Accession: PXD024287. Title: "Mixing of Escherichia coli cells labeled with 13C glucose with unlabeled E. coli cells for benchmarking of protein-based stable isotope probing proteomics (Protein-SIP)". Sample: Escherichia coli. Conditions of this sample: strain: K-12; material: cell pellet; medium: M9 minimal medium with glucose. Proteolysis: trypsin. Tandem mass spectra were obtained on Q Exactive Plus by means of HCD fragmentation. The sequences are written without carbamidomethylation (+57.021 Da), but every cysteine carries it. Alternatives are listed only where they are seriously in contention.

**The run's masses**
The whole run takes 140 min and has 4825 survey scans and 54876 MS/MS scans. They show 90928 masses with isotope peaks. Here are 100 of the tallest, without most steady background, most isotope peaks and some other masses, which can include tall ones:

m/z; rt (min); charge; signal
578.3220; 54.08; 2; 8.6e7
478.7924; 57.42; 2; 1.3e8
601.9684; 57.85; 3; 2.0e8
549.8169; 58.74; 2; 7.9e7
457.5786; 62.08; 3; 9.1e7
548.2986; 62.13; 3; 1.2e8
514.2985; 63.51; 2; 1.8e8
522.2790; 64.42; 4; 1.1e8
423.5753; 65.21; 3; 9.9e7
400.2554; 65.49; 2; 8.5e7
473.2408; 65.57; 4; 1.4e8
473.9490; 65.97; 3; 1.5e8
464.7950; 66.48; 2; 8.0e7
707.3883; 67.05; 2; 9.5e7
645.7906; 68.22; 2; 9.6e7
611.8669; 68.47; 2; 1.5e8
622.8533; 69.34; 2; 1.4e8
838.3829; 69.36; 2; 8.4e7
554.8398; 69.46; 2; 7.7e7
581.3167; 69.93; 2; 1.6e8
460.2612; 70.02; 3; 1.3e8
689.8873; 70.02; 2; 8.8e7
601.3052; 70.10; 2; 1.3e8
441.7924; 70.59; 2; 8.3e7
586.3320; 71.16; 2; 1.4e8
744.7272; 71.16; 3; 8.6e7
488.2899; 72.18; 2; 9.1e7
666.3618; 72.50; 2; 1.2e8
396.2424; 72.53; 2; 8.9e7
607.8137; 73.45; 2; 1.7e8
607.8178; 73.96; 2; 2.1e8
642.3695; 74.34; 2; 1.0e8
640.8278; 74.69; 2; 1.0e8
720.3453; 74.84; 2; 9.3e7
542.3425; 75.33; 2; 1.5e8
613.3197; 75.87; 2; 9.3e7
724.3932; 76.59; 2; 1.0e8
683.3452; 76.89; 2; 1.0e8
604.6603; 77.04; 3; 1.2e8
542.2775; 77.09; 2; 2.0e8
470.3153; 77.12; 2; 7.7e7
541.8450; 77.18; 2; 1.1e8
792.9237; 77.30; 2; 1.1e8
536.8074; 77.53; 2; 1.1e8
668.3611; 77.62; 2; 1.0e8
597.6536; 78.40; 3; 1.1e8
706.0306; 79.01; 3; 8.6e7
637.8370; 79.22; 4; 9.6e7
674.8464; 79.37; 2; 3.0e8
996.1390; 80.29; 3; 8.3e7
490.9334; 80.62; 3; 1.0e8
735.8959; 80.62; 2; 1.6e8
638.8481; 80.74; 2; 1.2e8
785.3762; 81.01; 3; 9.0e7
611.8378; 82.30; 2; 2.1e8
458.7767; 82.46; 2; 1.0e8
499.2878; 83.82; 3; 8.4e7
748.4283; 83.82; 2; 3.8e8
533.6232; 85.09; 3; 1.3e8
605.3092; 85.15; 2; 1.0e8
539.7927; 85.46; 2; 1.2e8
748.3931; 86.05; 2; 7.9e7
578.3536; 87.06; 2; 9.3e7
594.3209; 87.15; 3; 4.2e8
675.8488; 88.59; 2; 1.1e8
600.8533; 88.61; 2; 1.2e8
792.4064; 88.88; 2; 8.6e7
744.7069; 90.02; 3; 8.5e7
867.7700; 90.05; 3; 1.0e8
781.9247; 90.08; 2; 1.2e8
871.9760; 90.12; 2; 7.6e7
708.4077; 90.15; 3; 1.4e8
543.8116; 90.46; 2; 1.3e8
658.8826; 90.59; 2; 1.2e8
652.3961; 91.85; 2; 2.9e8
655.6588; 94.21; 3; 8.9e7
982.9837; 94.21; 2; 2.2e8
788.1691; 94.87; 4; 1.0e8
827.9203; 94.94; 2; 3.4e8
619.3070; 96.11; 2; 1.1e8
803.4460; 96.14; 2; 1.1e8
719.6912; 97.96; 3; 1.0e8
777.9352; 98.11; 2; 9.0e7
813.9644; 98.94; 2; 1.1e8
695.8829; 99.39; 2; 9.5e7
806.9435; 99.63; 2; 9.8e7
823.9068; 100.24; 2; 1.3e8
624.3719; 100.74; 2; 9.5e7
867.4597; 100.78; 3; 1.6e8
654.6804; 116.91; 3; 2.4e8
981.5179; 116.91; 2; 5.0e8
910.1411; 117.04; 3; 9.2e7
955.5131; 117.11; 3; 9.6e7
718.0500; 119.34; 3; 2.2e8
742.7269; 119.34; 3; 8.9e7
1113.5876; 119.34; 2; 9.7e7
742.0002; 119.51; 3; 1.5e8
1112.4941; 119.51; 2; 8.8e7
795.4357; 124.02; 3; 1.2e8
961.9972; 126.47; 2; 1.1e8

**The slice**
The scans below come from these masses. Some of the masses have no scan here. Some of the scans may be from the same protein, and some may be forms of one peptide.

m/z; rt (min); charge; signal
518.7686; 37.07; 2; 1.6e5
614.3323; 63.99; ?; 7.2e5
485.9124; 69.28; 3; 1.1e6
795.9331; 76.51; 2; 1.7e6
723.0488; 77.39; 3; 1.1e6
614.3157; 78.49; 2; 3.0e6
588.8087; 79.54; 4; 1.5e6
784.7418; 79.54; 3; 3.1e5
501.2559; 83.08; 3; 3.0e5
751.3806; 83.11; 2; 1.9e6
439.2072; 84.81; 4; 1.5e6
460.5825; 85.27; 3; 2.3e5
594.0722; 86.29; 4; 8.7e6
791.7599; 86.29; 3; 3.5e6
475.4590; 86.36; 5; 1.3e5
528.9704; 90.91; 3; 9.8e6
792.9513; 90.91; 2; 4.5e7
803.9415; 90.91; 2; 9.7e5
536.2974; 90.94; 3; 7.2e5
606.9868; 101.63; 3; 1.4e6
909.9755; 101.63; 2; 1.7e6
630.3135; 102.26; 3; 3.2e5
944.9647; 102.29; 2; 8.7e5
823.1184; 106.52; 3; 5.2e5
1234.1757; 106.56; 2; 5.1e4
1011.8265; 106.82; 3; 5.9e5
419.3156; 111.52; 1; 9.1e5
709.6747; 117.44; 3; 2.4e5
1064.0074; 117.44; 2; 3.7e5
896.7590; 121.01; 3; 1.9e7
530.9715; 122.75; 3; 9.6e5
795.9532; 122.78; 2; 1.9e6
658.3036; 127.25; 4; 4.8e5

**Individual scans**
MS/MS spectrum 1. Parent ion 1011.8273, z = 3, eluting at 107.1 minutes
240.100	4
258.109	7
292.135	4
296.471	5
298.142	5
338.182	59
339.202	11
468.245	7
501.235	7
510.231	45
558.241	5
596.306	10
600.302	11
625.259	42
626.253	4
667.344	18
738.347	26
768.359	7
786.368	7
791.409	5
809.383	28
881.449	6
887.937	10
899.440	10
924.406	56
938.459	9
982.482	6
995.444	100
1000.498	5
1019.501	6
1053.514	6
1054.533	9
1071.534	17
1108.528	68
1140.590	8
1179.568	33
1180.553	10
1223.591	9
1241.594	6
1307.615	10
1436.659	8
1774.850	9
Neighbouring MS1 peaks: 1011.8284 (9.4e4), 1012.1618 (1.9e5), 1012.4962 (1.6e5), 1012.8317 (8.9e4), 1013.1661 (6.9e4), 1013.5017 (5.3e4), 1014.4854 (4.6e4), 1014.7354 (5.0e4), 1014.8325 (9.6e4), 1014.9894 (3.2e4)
Fragment matches:
995.444: y9
1108.528: y10
338.182: y2
924.406: y8
510.231: y4
625.259: y5
1179.568: y11
809.383: y7
738.347: y6
667.344: int(PLQEQA)
1071.534: b11
339.202: int(PLQ)
600.302: b6
1307.615: y12
899.440: b9
1180.553: y22-NH3++
887.937: y16++
596.306: int(PLQEQ)
1774.850: y16
938.459: y17++
1436.659: y13
501.235: b5
258.109: int(EQ)
468.245: int(PLQE)
786.368: b8
768.359: b8-H2O
881.449: b9-H2O
1241.594: b13-H2O
982.482: b10-H2O
1053.514: b11-H2O
1000.498: b10
298.142: b3-H2O
240.100: int(EQ-H2O)
First choice: VSEQGVGELTASTPLQEQAIADALDGDYR (99%)
From: Uncharacterized protein YfeY (yfeY, P76537)

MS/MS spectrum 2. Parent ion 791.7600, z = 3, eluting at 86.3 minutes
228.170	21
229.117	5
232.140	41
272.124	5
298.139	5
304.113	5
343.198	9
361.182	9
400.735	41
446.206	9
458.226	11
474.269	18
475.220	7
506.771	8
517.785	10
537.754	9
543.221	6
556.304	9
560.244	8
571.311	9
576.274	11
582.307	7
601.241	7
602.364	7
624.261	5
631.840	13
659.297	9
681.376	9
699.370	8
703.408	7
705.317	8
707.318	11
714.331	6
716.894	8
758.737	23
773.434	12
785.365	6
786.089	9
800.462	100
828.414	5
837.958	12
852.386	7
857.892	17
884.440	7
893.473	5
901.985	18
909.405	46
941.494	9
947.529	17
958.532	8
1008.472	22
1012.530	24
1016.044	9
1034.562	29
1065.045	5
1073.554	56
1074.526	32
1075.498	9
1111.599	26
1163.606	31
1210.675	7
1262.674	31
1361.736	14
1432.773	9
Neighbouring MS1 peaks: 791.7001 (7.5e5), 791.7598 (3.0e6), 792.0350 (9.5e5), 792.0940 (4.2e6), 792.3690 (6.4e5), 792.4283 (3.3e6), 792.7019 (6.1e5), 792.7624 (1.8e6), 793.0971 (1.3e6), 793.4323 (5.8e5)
Fragment matches:
800.462: y7
1073.554: y19++
400.735: y7++
232.140: y2
1262.674: y11
1163.606: y10
1034.562: y9
1111.599: b10
1012.530: b9
758.737: y20+++
228.170: b2
901.985: y16++
474.269: y4
947.529: y8
1361.736: y12
631.840: y11++
773.434: y14++
837.958: y15++
458.226: b4
517.785: y9++
361.182: y3
343.198: b3
571.311: b5
941.494: b8
786.089: p-NH3+++
1432.773: y13
556.304: b10++
1016.044: y18++
681.376: y12++
716.894: y13++
699.370: b6
506.771: b9++
958.532: y17++
703.408: y6
602.364: y5
1210.675: b11
582.307: y10++
229.117: int(DL)
893.473: y16-NH3++
828.414: b7
1065.045: y19-NH3++
First choice: VKDDLQELAVVESFPTKIEGR (99%)
From: Translation initiation factor IF-3 (infC, P0A709)

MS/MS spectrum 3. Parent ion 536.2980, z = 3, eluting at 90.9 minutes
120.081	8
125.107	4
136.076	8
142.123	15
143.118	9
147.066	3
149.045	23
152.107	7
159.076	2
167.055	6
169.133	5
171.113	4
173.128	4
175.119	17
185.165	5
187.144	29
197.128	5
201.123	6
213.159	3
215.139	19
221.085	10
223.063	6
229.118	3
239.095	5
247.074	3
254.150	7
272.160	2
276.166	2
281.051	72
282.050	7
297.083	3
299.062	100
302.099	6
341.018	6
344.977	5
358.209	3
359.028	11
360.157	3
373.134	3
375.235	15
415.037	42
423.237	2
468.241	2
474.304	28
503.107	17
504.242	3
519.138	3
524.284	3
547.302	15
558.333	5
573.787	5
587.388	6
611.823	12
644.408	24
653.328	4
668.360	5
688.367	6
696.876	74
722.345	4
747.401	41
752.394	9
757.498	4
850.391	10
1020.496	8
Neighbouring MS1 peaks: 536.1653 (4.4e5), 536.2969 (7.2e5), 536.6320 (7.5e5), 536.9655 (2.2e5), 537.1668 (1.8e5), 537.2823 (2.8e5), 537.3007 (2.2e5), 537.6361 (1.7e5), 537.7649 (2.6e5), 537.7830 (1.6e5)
Fragment matches:
696.876: y13++
747.401: y14++
187.144: a2
474.304: y4
644.408: y6
215.139: b2
175.119: y1
375.235: y3
547.302: y10++
611.823: y11++
850.391: b8
143.118: int(GL-CO)
1020.496: b10
254.150: b3-H2O
688.367: y13-NH3++
201.123: int(SL)
587.388: y5
668.360: y12++
185.165: int(IV-CO)
197.128: b2-H2O
171.113: int(GL)
757.498: y7
173.128: int(SL-CO)
213.159: int(IV)
358.209: y3-NH3
159.076: int(TG)
272.160: b3
First choice: LTGLEGEQLGIVSLR with a sodium ion in place of a proton (+21.982 Da); the site is not settled (90%)
From: Translation initiation factor IF-3 (infC, P0A709)

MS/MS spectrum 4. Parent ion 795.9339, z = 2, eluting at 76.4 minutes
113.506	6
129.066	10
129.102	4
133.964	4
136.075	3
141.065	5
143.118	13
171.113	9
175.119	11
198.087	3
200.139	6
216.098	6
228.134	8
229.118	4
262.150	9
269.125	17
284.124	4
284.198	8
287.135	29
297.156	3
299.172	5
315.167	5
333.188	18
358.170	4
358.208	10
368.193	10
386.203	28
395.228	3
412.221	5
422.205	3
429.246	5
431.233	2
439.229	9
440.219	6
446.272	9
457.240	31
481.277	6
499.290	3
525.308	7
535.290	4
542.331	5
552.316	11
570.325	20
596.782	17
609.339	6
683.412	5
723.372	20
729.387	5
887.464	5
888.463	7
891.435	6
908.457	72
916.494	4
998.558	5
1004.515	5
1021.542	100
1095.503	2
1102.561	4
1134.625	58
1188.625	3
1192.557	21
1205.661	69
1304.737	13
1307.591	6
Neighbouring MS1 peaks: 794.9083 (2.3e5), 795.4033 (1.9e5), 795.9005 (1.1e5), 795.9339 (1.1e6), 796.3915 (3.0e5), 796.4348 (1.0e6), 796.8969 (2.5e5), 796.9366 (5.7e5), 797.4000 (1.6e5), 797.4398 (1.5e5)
Fragment matches:
1021.542: y9
908.457: y8
1205.661: y11
1134.625: y10
457.240: b5
287.135: b3
386.203: b4
723.372: y6
570.325: b6
333.188: y3
269.125: b3-H2O
1304.737: y12
175.119: y1
552.316: b6-H2O
368.193: b4-H2O
358.208: a4
446.272: y4
439.229: b5-H2O
262.150: y2
228.134: int(QV)
216.098: int(SQ)
609.339: y5
200.139: int(QV-CO)
440.219: b5-NH3
891.435: y8-NH3
1004.515: y9-NH3
429.246: y4-NH3
315.167: int(SQV)
299.172: int(QVA)
141.065: b2-H2O
542.331: a6
683.412: b7
198.087: int(SQ-H2O)
297.156: int(SQV-H2O)
1188.625: y11-NH3
136.075: imm. Y
First choice: ASQVAILNANYIASR (99%)
From: Glycine dehydrogenase (decarboxylating) (gcvP, Q8XD33)
Another precursor seems to contribute: GLIDPGESVYEAANR/2 at m/z 795.89, with b2 171.113, b3 284.198, y4 431.233, y10 1095.503, y11 1192.557, y12 1307.591

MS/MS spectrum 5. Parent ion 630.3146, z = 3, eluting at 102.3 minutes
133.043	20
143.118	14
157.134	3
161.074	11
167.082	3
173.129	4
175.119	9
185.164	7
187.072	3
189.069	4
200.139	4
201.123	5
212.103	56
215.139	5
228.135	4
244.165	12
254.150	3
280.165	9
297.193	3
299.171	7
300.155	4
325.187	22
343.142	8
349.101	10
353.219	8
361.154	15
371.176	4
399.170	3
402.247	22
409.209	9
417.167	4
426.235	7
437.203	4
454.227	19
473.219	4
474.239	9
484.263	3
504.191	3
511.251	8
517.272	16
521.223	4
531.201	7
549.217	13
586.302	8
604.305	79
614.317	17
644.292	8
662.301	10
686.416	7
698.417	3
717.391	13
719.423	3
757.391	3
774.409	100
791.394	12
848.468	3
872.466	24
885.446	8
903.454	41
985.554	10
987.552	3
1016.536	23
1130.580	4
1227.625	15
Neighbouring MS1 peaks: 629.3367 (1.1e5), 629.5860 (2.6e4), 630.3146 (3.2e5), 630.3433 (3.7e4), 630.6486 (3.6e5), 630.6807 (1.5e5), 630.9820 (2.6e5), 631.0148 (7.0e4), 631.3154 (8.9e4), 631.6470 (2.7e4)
Fragment matches:
774.409: y7
604.305: y5
212.103: int(PN)
903.454: y8
1016.536: y9
325.187: int(IPN)
402.247: y3
133.043: imm. C(cam)
454.227: int(PNLE)
614.317: y11++
517.272: y4
361.154: int(CSL)
1227.625: y11
717.391: y6
549.217: b5
161.074: a2
662.301: b6
349.101: b3
175.119: y1
474.239: int(CSLI)
511.251: int(PNLEG)
885.446: y8-H2O
644.292: b6-H2O
343.142: int(CSL-H2O)
531.201: b5-H2O
201.123: int(SL)
521.223: a5
1130.580: y10
228.135: int(NL)
173.129: int(SL-CO)
189.069: b2
300.155: int(LEG)
200.139: int(NL-CO)
187.072: int(EG)
757.391: y7-NH3
First choice: GMCSLIPNLEGISDNIR (99%)
From: Polyphosphate kinase (ppk, P0A7B2)

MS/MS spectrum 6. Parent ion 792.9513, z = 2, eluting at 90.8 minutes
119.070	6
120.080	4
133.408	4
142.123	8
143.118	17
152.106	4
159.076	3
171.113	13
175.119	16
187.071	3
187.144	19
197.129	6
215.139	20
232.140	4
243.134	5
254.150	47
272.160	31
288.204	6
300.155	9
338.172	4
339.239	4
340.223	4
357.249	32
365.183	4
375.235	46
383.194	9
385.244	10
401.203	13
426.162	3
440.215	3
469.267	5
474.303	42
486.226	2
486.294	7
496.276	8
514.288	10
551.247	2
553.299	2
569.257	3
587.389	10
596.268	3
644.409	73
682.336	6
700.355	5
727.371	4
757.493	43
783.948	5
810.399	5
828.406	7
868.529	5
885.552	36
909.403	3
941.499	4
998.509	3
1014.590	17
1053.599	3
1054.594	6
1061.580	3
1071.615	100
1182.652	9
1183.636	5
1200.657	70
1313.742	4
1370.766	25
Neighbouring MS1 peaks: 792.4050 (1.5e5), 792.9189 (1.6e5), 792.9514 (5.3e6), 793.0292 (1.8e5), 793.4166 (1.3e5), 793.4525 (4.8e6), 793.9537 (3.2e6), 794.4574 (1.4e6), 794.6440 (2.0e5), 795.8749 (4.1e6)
Against scan 3, the neutral mass is about 21.98 Da lighter. Shared peaks include that scan's b2, b3, y1, y3, y4, y5, y6 and y7. Moved by the same mass: scan 3's b8 to 828.406, b10 to 998.509.
Fragment matches:
1071.615: y10
644.409: y6
1200.657: y11
254.150: b3-H2O
375.235: y3
757.493: y7
474.303: y4
885.552: y8
357.249: a4
272.160: b3
1370.766: y13
215.139: b2
187.144: a2
143.118: int(GL-CO)
1014.590: y9
175.119: y1
171.113: int(GL)
401.203: int(TGLE)
514.288: b5
385.244: b4
587.389: y5
300.155: int(GLE)
1182.652: y11-H2O
496.276: b5-H2O
828.406: b8
486.294: a5
1054.594: y10-NH3
288.204: y2
682.336: b7-H2O
197.129: b2-H2O
1183.636: y11-NH3
868.529: y8-NH3
810.399: b8-H2O
243.134: int(LE)
783.948: p-H2O++
700.355: b7
1313.742: y12
941.499: b9
159.076: int(TG)
998.509: b10
187.071: int(EG)
1053.599: y10-H2O
553.299: b6-H2O
First choice: LTGLEGEQLGIVSLR (99%)
From: Translation initiation factor IF-3 (infC, P0A709)

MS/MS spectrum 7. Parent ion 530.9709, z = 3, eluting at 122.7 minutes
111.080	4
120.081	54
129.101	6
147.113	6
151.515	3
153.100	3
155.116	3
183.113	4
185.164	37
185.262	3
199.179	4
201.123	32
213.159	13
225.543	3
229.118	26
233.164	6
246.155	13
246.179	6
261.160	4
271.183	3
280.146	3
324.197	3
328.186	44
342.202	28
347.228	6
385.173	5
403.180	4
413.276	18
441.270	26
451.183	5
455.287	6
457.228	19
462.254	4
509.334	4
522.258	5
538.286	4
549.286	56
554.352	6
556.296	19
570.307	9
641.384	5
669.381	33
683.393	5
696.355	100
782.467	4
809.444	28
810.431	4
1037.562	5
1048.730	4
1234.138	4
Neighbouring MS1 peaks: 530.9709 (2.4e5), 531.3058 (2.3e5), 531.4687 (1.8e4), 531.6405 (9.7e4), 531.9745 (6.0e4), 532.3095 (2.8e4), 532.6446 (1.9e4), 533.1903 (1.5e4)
Fragment matches:
696.355: y6
549.286: y5
120.081: imm. F
328.186: b3
185.164: a2
669.381: b6
201.123: int(TV)
809.444: y7
342.202: int(LDI)
229.118: int(LD)
441.270: b4
457.228: int(DIID)
413.276: a4
213.159: b2
147.113: y1
233.164: int(LF-CO)
347.228: y3
554.352: b5
129.101: y1-H2O
455.287: int(LDII)
246.179: y2
451.183: int(FSDT)
641.384: a6
462.254: y4
782.467: b7
261.160: int(LF)
183.113: int(TV-H2O)
403.180: int(SDTV)
First choice: VLDIIDILFSDTVK (99%)
From: Polyphosphate kinase (ppk, P0A7B2)

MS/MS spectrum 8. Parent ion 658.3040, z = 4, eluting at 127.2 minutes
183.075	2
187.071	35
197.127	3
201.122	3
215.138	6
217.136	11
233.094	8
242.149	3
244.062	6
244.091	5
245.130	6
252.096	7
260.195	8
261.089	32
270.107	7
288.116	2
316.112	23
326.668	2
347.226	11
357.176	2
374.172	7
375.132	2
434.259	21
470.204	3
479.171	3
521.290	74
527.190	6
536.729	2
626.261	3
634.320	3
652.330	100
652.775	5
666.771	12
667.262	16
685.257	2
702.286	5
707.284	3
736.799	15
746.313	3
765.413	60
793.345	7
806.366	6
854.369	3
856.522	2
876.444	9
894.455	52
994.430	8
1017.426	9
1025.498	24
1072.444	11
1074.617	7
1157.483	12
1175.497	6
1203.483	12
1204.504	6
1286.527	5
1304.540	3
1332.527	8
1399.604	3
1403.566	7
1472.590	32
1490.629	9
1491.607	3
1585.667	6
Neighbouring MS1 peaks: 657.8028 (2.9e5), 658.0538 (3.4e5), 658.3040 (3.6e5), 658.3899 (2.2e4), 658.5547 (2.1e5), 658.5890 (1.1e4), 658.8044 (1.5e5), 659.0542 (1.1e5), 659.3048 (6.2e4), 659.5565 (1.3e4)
Fragment matches:
652.330: y6
521.290: y5
765.413: y7
894.455: y8
187.071: b2
261.089: int(EM)
1472.590: b13-H2O
1025.498: y9
316.112: b3
434.259: y4
736.799: b13-H2O++
1203.483: b10
666.771: b11++
217.136: int(LM-CO)
1072.444: b9
347.226: y3
876.444: y8-H2O
260.195: y2
233.094: int(EM-CO)
1332.527: b11
374.172: int(LME)
793.345: b14-H2O++
1403.566: b12
1585.667: b14-H2O
527.190: int(HEME)
245.130: int(LM)
1175.497: a10
702.286: b12++
707.284: b6
1304.540: a11
201.122: int(SL)
479.171: b4
634.320: y6-H2O
326.668: y6++
536.729: b9++
288.116: a3
First choice: DAEYDLVHEMEASLMELMSSSLK via the M+2 peak (99%)
From: Polyphosphate kinase (ppk, P0A7B2)

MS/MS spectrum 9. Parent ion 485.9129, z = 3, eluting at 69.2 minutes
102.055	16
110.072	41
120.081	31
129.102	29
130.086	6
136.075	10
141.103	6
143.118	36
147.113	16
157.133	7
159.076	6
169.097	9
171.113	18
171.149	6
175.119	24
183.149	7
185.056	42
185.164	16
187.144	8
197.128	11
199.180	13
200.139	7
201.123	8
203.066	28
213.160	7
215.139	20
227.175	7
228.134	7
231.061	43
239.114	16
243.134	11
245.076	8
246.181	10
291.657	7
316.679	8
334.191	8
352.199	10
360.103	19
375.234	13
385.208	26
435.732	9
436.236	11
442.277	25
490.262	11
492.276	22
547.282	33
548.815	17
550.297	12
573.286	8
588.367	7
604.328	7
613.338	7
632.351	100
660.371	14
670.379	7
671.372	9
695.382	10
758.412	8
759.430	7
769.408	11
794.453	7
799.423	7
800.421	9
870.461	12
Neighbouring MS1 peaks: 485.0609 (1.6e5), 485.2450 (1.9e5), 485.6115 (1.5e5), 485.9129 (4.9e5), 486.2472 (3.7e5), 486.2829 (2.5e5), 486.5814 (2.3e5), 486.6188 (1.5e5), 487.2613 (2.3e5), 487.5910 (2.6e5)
Fragment matches:
632.351: y5
231.061: b2
110.072: imm. H
120.081: imm. F
203.066: a2
385.208: y6++
175.119: y1
492.276: y8++
215.139: int(LT)
360.103: b3
548.815: y9++
239.114: int(TH)
102.055: imm. E
199.180: int(IL-CO)
870.461: y7
243.134: int(EI)
769.408: y6
197.128: int(PV)
352.199: int(LTH)
435.732: y7++
187.144: int(LT-CO)
316.679: y5++
245.076: int(DE)
604.328: y10-H2O++
227.175: int(IL)
613.338: y10++
First choice: DDEILTHPVFNR (99%)
From: Glycine dehydrogenase (decarboxylating) (gcvP, Q8XD33)

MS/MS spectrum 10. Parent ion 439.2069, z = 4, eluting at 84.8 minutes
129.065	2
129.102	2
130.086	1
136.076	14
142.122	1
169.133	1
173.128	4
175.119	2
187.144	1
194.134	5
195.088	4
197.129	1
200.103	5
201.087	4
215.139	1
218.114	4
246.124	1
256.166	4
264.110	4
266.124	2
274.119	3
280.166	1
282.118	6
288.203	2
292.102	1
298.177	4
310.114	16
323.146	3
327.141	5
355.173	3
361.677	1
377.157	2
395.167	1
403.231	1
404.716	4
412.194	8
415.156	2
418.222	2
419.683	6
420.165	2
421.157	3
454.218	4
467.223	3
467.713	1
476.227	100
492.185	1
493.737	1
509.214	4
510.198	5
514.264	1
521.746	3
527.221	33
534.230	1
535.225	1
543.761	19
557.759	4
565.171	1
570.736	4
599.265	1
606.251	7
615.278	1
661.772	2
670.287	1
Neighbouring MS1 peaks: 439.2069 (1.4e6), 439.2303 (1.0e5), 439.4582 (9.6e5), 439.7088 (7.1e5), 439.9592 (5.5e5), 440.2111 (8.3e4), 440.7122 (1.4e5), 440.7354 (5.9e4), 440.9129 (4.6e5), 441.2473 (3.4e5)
Fragment matches: -
First choice: no peptide assigned

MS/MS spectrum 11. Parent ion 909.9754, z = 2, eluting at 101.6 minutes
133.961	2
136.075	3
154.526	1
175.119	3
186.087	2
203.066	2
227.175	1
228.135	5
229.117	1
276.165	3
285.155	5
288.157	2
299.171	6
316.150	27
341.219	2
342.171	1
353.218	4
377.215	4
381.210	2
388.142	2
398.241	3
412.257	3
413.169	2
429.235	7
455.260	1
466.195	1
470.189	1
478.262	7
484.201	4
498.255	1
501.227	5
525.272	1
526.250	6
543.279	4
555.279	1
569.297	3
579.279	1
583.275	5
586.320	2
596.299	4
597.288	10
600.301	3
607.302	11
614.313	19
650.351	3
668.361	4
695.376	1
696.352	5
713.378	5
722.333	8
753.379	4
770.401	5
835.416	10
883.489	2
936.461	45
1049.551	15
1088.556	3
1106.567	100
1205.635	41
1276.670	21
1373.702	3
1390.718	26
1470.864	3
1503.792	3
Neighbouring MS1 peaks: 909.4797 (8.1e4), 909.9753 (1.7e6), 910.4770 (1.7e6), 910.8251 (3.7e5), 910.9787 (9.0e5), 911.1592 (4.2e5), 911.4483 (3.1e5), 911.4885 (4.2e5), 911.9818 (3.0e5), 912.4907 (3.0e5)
Fragment matches:
1106.567: y10
936.461: y8
1205.635: y11
316.150: b3
1390.718: y13
1276.670: y12
614.313: b6
1049.551: y9
607.302: y5
597.288: b6-NH3
835.416: y7
722.333: y6
478.262: y4
429.235: b4
526.250: b5-NH3
299.171: int(LNA)
696.352: b7-NH3
228.135: int(LN)
713.378: b7
285.155: int(NAV)
770.401: b8
596.299: b6-H2O
543.279: b5
377.215: y3
753.379: b8-NH3
1088.556: y10-H2O
1503.792: y14
412.257: int(ILNA)
276.165: y2
398.241: int(LNAV)
175.119: y1
1373.702: y13-NH3
186.087: int(NA)
203.066: b2
288.157: a3
341.219: int(ILN)
586.320: a6
883.489: b9
525.272: y9++
227.175: int(IL)
229.117: int(DI)
695.376: b7-H2O
First choice: SDILNAVGITLDETTTR (99%)
From: Glycine dehydrogenase (decarboxylating) (gcvP, Q8XD33)

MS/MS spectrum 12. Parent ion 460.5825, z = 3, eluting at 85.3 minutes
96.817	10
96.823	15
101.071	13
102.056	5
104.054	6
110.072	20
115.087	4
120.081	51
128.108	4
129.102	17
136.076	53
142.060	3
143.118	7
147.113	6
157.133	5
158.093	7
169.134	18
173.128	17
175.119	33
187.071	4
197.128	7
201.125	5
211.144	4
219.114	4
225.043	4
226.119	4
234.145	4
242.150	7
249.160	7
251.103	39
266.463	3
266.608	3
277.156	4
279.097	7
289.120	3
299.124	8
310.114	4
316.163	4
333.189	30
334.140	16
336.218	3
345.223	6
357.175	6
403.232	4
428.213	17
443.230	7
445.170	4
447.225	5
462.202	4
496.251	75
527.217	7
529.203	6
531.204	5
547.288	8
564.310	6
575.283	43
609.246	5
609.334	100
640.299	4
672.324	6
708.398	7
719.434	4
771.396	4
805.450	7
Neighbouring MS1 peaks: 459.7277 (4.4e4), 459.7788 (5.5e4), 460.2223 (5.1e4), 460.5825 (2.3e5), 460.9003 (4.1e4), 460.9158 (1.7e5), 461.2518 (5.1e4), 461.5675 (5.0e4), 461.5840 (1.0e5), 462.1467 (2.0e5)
Fragment matches:
609.334: y5
496.251: y4
136.076: imm. Y
120.081: imm. F
575.283: b5
175.119: y1
333.189: y3
169.134: int(PV-CO)
428.213: b4
334.140: int(DAF)
101.071: imm. Q
547.288: a5
708.398: y6
249.160: int(LY-CO)
805.450: y7
242.150: b2
158.093: y1-NH3
197.128: int(PV)
672.324: b6
357.175: b3
316.163: y3-NH3
277.156: int(LY)
187.071: int(DA)
403.232: y7++
219.114: int(AF)
771.396: b7
First choice: LQDAFPVLYTGR (99%)
From: Glycine dehydrogenase (decarboxylating) (gcvP, Q8XD33)

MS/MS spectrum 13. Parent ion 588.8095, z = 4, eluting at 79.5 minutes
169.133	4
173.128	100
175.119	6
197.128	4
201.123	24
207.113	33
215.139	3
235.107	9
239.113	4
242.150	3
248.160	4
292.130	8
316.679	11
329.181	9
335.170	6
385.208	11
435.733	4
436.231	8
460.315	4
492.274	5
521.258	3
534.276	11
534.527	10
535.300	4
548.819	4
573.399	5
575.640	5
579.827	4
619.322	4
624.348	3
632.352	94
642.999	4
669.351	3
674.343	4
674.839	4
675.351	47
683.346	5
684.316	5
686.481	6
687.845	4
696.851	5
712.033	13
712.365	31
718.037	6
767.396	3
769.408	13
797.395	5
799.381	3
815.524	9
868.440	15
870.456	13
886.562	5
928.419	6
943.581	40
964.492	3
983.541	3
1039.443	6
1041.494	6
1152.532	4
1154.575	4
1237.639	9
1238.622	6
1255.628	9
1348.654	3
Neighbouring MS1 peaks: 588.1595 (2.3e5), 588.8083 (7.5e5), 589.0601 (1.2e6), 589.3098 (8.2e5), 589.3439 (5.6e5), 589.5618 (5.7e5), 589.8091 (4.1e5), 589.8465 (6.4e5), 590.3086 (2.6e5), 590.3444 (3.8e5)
Against scan 9, this peptide measures about 896.49 Da heavier. Recurring here: scan 9's y5, y5++, y6, y6++, y7, y7++, y8++ and y9++.
Fragment matches:
173.128: a2
632.352: y5
675.351: y17+++
201.123: b2
870.456: y7
769.408: y6
385.208: y6++
316.679: y5++
329.181: b3
436.231: y3
718.037: y18+++
175.119: y1
575.640: y14+++
492.274: y8++
535.300: y4
642.999: y16+++
435.733: y7++
169.133: int(PV-CO)
197.128: int(PV)
239.113: int(TH)
548.819: y9++
619.322: y15+++
983.541: y8
215.139: int(LT)
242.150: int(IQ)
First choice: SIQPAMLRDDEILTHPVFNR (99%)
From: Glycine dehydrogenase (decarboxylating) (gcvP, Q8XD33)
Another precursor seems to contribute: AYGAELILVTK/2 at m/z 589.35, with b2 235.107, y2 248.160, b3 292.130, y4 460.315, y5 573.399, y6 686.481, y7 815.524, y8 886.562, y9 943.581

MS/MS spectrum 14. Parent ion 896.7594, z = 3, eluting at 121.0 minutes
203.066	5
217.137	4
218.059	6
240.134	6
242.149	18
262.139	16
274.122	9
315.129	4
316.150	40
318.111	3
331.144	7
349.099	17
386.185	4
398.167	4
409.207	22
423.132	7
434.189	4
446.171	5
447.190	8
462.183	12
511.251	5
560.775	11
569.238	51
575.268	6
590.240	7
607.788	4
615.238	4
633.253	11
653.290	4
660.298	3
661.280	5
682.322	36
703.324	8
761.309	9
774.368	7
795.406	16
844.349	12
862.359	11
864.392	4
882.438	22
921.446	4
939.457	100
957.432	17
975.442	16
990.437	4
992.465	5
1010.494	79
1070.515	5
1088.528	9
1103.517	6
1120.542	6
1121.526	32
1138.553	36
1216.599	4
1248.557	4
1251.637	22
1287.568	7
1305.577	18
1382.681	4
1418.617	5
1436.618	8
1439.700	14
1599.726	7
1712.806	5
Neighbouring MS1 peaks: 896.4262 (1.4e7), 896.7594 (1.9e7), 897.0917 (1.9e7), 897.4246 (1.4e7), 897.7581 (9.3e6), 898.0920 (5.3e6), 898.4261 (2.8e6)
Fragment matches: -
First choice: unknown

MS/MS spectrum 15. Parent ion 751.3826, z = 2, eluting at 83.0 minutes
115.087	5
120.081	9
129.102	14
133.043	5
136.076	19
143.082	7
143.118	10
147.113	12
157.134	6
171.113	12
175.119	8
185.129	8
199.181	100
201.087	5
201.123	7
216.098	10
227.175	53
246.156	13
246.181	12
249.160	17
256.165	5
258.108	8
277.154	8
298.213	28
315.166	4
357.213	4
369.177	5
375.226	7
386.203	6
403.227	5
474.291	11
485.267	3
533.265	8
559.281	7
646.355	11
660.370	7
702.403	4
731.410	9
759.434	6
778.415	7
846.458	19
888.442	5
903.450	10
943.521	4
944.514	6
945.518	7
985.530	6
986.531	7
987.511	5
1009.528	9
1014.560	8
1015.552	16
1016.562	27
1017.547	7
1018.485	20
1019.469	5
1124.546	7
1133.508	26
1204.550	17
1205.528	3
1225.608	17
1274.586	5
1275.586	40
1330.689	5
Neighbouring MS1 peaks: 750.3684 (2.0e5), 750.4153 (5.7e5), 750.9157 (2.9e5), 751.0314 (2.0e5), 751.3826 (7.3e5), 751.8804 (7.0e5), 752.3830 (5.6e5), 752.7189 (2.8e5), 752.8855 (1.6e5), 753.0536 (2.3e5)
Fragment matches:
136.076: imm. Y
846.458: y8
249.160: a2
1225.608: y11
246.156: y2
646.355: y6
1009.528: y9
277.154: b2
175.119: y1
533.265: y5
1124.546: y10
759.434: y7
315.166: y6-NH3++
First choice: LYTDYSLLTADAR (99%)
From: Polyphosphate kinase (ppk, P0A7B2)
Another precursor seems to contribute: AVTNVAELNALVER/2 at m/z 749.91, with b2 171.113, b4 386.203, y3 403.227, b5 485.267, y8 943.521, y9 1014.560

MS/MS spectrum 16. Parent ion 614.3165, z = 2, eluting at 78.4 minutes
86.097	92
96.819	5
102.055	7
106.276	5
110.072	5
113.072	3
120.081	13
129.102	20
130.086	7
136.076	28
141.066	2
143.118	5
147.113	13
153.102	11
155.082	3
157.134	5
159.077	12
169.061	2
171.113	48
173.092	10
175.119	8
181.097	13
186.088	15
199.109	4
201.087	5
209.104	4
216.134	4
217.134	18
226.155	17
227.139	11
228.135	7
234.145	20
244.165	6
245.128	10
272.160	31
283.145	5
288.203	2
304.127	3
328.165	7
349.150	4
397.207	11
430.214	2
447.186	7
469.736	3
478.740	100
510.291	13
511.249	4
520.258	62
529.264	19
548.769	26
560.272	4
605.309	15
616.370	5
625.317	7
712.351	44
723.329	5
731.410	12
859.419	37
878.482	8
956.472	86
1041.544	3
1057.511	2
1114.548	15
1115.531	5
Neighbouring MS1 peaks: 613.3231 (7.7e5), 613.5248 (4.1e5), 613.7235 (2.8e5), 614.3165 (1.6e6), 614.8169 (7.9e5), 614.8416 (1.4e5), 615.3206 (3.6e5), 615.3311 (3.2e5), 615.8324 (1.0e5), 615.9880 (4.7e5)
Fragment matches:
478.740: y8++
86.097: imm. L/I
956.472: y8
520.258: y9-H2O++
171.113: b2
712.351: y6
859.419: y7
272.160: b3
136.076: imm. Y
548.769: y10-H2O++
129.102: y1-H2O
234.145: y2
529.264: y9++
217.134: int(PF-CO)
1114.548: y10
605.309: p-H2O++
147.113: y1
120.081: imm. F
510.291: y4
181.097: int(TP-H2O)
159.077: int(GT)
397.207: y3
153.102: b2-H2O
245.128: int(PF)
130.086: y1-NH3
447.186: int(PFSD)
625.317: y5
244.165: a3
723.329: int(PFSDLY)
143.118: a2
216.134: y2-H2O
199.109: int(TP)
560.272: int(PFSDL)
469.736: y8-H2O++
141.066: int(GT-H2O)
430.214: y7++
1057.511: y9
First choice: IGTPFSDLYSK (99%)
From: Uncharacterized protein YfeY (yfeY, P76537)

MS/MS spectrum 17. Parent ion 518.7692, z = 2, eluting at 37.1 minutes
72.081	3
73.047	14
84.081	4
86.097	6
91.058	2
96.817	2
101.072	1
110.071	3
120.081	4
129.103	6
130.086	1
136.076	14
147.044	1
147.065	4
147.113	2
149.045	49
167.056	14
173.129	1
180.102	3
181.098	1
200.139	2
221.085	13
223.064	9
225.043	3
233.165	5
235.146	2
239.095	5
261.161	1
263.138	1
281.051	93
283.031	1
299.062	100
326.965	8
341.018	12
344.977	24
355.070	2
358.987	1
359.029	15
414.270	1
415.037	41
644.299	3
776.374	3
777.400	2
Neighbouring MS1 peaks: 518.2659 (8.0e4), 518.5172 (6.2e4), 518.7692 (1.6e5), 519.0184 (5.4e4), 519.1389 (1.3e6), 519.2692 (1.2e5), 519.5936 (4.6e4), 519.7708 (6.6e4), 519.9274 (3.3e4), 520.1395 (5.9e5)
Fragment matches:
86.097: imm. L/I
129.103: y1-H2O
233.165: a2
120.081: imm. F
84.081: imm. K-NH3
776.374: y7
147.113: y1
200.139: y2-H2O
261.161: b2
130.086: y1-NH3
First choice: FLEEGDKAK (90%)
From: Translation initiation factor IF-3 (infC, P0A709)

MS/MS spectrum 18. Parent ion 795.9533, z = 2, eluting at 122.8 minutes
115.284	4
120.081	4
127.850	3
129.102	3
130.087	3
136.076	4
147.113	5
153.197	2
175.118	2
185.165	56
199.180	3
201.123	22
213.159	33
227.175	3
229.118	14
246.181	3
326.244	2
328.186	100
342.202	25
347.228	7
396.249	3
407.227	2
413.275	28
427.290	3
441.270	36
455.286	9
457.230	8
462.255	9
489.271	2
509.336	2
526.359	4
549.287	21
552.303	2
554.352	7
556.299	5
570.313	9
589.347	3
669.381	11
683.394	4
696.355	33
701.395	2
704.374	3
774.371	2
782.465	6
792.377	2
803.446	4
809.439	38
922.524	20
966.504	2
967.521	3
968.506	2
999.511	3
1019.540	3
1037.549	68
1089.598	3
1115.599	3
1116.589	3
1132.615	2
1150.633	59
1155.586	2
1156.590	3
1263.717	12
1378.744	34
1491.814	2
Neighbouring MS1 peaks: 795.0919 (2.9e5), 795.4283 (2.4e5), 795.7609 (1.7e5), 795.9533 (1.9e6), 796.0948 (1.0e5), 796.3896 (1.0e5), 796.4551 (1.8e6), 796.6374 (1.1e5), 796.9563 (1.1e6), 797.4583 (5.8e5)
The same neutral mass as scan 7, at another charge and at about the same time. Recurring here: scan 7's b7, y1, y2, y3, y4, y5, y6 and y7.
Fragment matches:
328.186: b3
1037.549: y9
1150.633: y10
185.165: a2
809.439: y7
441.270: b4
1378.744: y12
213.159: b2
696.355: y6
413.275: a4
342.202: int(LDI)
201.123: int(TV)
549.287: y5
922.524: y8
229.118: int(LD)
1263.717: y11
669.381: b6
455.286: int(LDII)
462.255: y4
457.230: int(DIID)
554.352: b5
347.228: y3
782.465: b7
147.113: y1
120.081: imm. F
526.359: a5
199.180: int(II-CO)
130.087: y1-NH3
129.102: y1-H2O
246.181: y2
227.175: int(II)
1019.540: y9-H2O
489.271: int(DILF)
1132.615: y10-H2O
First choice: VLDIIDILFSDTVK (99%)
From: Polyphosphate kinase (ppk, P0A7B2)
Another precursor seems to contribute: KGETLADTISVISTYVDAIVMR/3 at m/z 794.76, with y1 175.118, y5 589.347, y6 704.374, y7 803.446, y8 966.504, b11 1115.599

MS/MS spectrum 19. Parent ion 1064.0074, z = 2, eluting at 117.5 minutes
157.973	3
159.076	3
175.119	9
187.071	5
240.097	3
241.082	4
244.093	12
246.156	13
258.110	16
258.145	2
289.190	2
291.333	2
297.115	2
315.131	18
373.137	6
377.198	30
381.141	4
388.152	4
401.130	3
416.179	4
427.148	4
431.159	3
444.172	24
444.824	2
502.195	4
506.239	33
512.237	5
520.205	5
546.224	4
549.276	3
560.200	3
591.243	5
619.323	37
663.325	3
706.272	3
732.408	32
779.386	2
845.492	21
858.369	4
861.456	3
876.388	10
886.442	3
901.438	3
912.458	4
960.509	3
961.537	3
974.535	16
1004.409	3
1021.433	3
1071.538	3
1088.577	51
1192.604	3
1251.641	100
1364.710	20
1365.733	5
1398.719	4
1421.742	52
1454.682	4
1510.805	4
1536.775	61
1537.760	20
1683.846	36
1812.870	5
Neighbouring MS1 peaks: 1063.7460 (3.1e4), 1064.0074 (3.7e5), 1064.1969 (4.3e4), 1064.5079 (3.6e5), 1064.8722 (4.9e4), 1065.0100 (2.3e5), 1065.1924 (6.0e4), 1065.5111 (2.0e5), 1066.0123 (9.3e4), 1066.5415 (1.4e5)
Fragment matches:
1251.641: y10
1536.775: y13
1421.742: y12
1088.577: y9
619.323: y5
1683.846: y14
506.239: y4
732.408: y6
377.198: y3
444.172: b4
845.492: y7
1364.710: y11
315.131: b3
258.110: int(QE)
974.535: y8
246.156: y2
244.093: int(DQ)
175.119: y1
373.137: int(DQE)
187.071: b2
520.205: int(DQEF)
1812.870: y15
591.243: b5
427.148: b4-NH3
416.179: a4
858.369: b8-H2O
1071.538: y9-NH3
1021.433: b9-H2O
706.272: b6
240.097: int(QE-H2O)
159.076: a2
297.115: b3-H2O
First choice: ADQEFDGLYNELLLEMAR (99%)
From: Polyphosphate kinase (ppk, P0A7B2)

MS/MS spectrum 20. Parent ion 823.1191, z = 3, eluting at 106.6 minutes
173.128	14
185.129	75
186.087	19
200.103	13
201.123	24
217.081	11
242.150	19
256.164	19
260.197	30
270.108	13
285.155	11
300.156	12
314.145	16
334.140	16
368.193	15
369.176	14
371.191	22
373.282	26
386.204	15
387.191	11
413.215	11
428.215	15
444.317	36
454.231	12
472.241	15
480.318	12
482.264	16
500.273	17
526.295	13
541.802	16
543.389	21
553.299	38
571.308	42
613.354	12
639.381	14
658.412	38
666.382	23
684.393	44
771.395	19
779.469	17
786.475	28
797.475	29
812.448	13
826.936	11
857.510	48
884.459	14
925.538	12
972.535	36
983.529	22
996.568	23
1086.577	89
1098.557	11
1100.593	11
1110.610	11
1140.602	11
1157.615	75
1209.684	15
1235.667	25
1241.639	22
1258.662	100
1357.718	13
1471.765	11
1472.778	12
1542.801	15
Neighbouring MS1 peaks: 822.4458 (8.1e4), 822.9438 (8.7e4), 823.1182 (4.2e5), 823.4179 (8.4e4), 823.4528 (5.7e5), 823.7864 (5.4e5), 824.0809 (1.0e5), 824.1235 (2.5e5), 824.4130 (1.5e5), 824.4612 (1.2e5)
Fragment matches:
1258.662: y12
1086.577: y10
1157.615: y11
185.129: b2
857.510: y8
684.393: b7
571.308: b6
658.412: y6
553.299: b6-H2O
972.535: y9
444.317: y4
260.197: y2
797.475: b8
786.475: y7
373.282: y3
201.123: int(TV)
666.382: b7-H2O
996.568: b10
371.191: b4
1241.639: y12-NH3
543.389: y5
242.150: int(LQ)
186.087: int(AN)
256.164: b3
779.469: b8-H2O
314.145: int(QAN)
386.204: int(ANVT)
1209.684: b12
472.241: b5
1542.801: y15
173.128: int(TV-CO)
200.103: int(QA)
1357.718: y13
454.231: b5-H2O
925.538: b9
300.156: int(LAD)
1472.778: y14 isotope
217.081: int(DT)
1471.765: y14
1110.610: b11
285.155: int(ANV)
413.215: int(QANV)
1140.602: y11-NH3
826.936: y16-H2O++
First choice: ALADTVLLQANVTANDAQDVALLK (99%)
From: Thiol:disulfide interchange protein DsbD (dsbD, P58162)

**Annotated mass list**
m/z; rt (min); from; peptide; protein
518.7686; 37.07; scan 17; FLEEGDKAK; infC
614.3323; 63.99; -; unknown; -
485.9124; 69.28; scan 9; DDEILTHPVFNR; gcvP
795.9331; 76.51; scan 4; ASQVAILNANYIASR; gcvP
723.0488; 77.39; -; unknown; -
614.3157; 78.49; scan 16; IGTPFSDLYSK; yfeY
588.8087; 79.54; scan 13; SIQPAMLRDDEILTHPVFNR; gcvP
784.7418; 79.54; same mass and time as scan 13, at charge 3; SIQPAMLRDDEILTHPVFNR; gcvP
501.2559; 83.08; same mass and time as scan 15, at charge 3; LYTDYSLLTADAR; ppk
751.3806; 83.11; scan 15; LYTDYSLLTADAR; ppk
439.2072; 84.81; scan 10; unknown; -
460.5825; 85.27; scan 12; LQDAFPVLYTGR; gcvP
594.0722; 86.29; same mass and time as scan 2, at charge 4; VKDDLQELAVVESFPTKIEGR; infC
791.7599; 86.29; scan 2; VKDDLQELAVVESFPTKIEGR; infC
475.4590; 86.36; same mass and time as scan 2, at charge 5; VKDDLQELAVVESFPTKIEGR; infC
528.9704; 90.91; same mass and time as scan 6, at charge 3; LTGLEGEQLGIVSLR; infC
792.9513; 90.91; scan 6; LTGLEGEQLGIVSLR; infC
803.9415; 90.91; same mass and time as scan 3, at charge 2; LTGLEGEQLGIVSLR, carrying a sodium ion in place of a proton (+21.982 Da) at an undetermined site; infC
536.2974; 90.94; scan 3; LTGLEGEQLGIVSLR, carrying a sodium ion in place of a proton (+21.982 Da) at an undetermined site; infC
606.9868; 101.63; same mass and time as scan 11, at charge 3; SDILNAVGITLDETTTR; gcvP
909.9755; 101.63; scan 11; SDILNAVGITLDETTTR; gcvP
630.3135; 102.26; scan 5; GMCSLIPNLEGISDNIR; ppk
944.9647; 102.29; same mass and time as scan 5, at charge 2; GMCSLIPNLEGISDNIR; ppk
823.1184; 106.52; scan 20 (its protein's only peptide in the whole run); ALADTVLLQANVTANDAQDVALLK; dsbD (rests on one peptide)
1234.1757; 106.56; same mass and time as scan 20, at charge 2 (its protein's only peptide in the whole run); ALADTVLLQANVTANDAQDVALLK; dsbD (rests on one peptide)
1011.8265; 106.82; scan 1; VSEQGVGELTASTPLQEQAIADALDGDYR; yfeY
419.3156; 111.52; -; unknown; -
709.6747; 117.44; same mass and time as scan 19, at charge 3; ADQEFDGLYNELLLEMAR; ppk
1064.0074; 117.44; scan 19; ADQEFDGLYNELLLEMAR; ppk
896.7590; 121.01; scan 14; unknown; -
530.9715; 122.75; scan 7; VLDIIDILFSDTVK; ppk
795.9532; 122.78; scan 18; VLDIIDILFSDTVK; ppk
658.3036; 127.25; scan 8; DAEYDLVHEMEASLMELMSSSLK via the M+2 peak; ppk

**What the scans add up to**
- Scans 1 and 16: 2 peptides of Uncharacterized protein YfeY (yfeY, P76537). These scans cover residues 41-69 and 122-132 of its 191 residues.
- Scans 2, 3, 6 and 17: 3 peptides of Translation initiation factor IF-3 (infC, P0A709). These scans cover residues 26-40, 117-125 and 148-168 of its 180 residues.
- Scans 4, 9, 11, 12 and 13: 5 peptides of Glycine dehydrogenase (decarboxylating) (gcvP, Q8XD33). These scans cover residues 414-430, 462-481 and 781-807 of its 957 residues.
- Scans 5, 7, 8, 15, 18 and 19: 5 peptides of Polyphosphate kinase (ppk, P0A7B2). These scans cover residues 87-104, 230-252, 467-479, 565-581 and 637-650 of its 688 residues.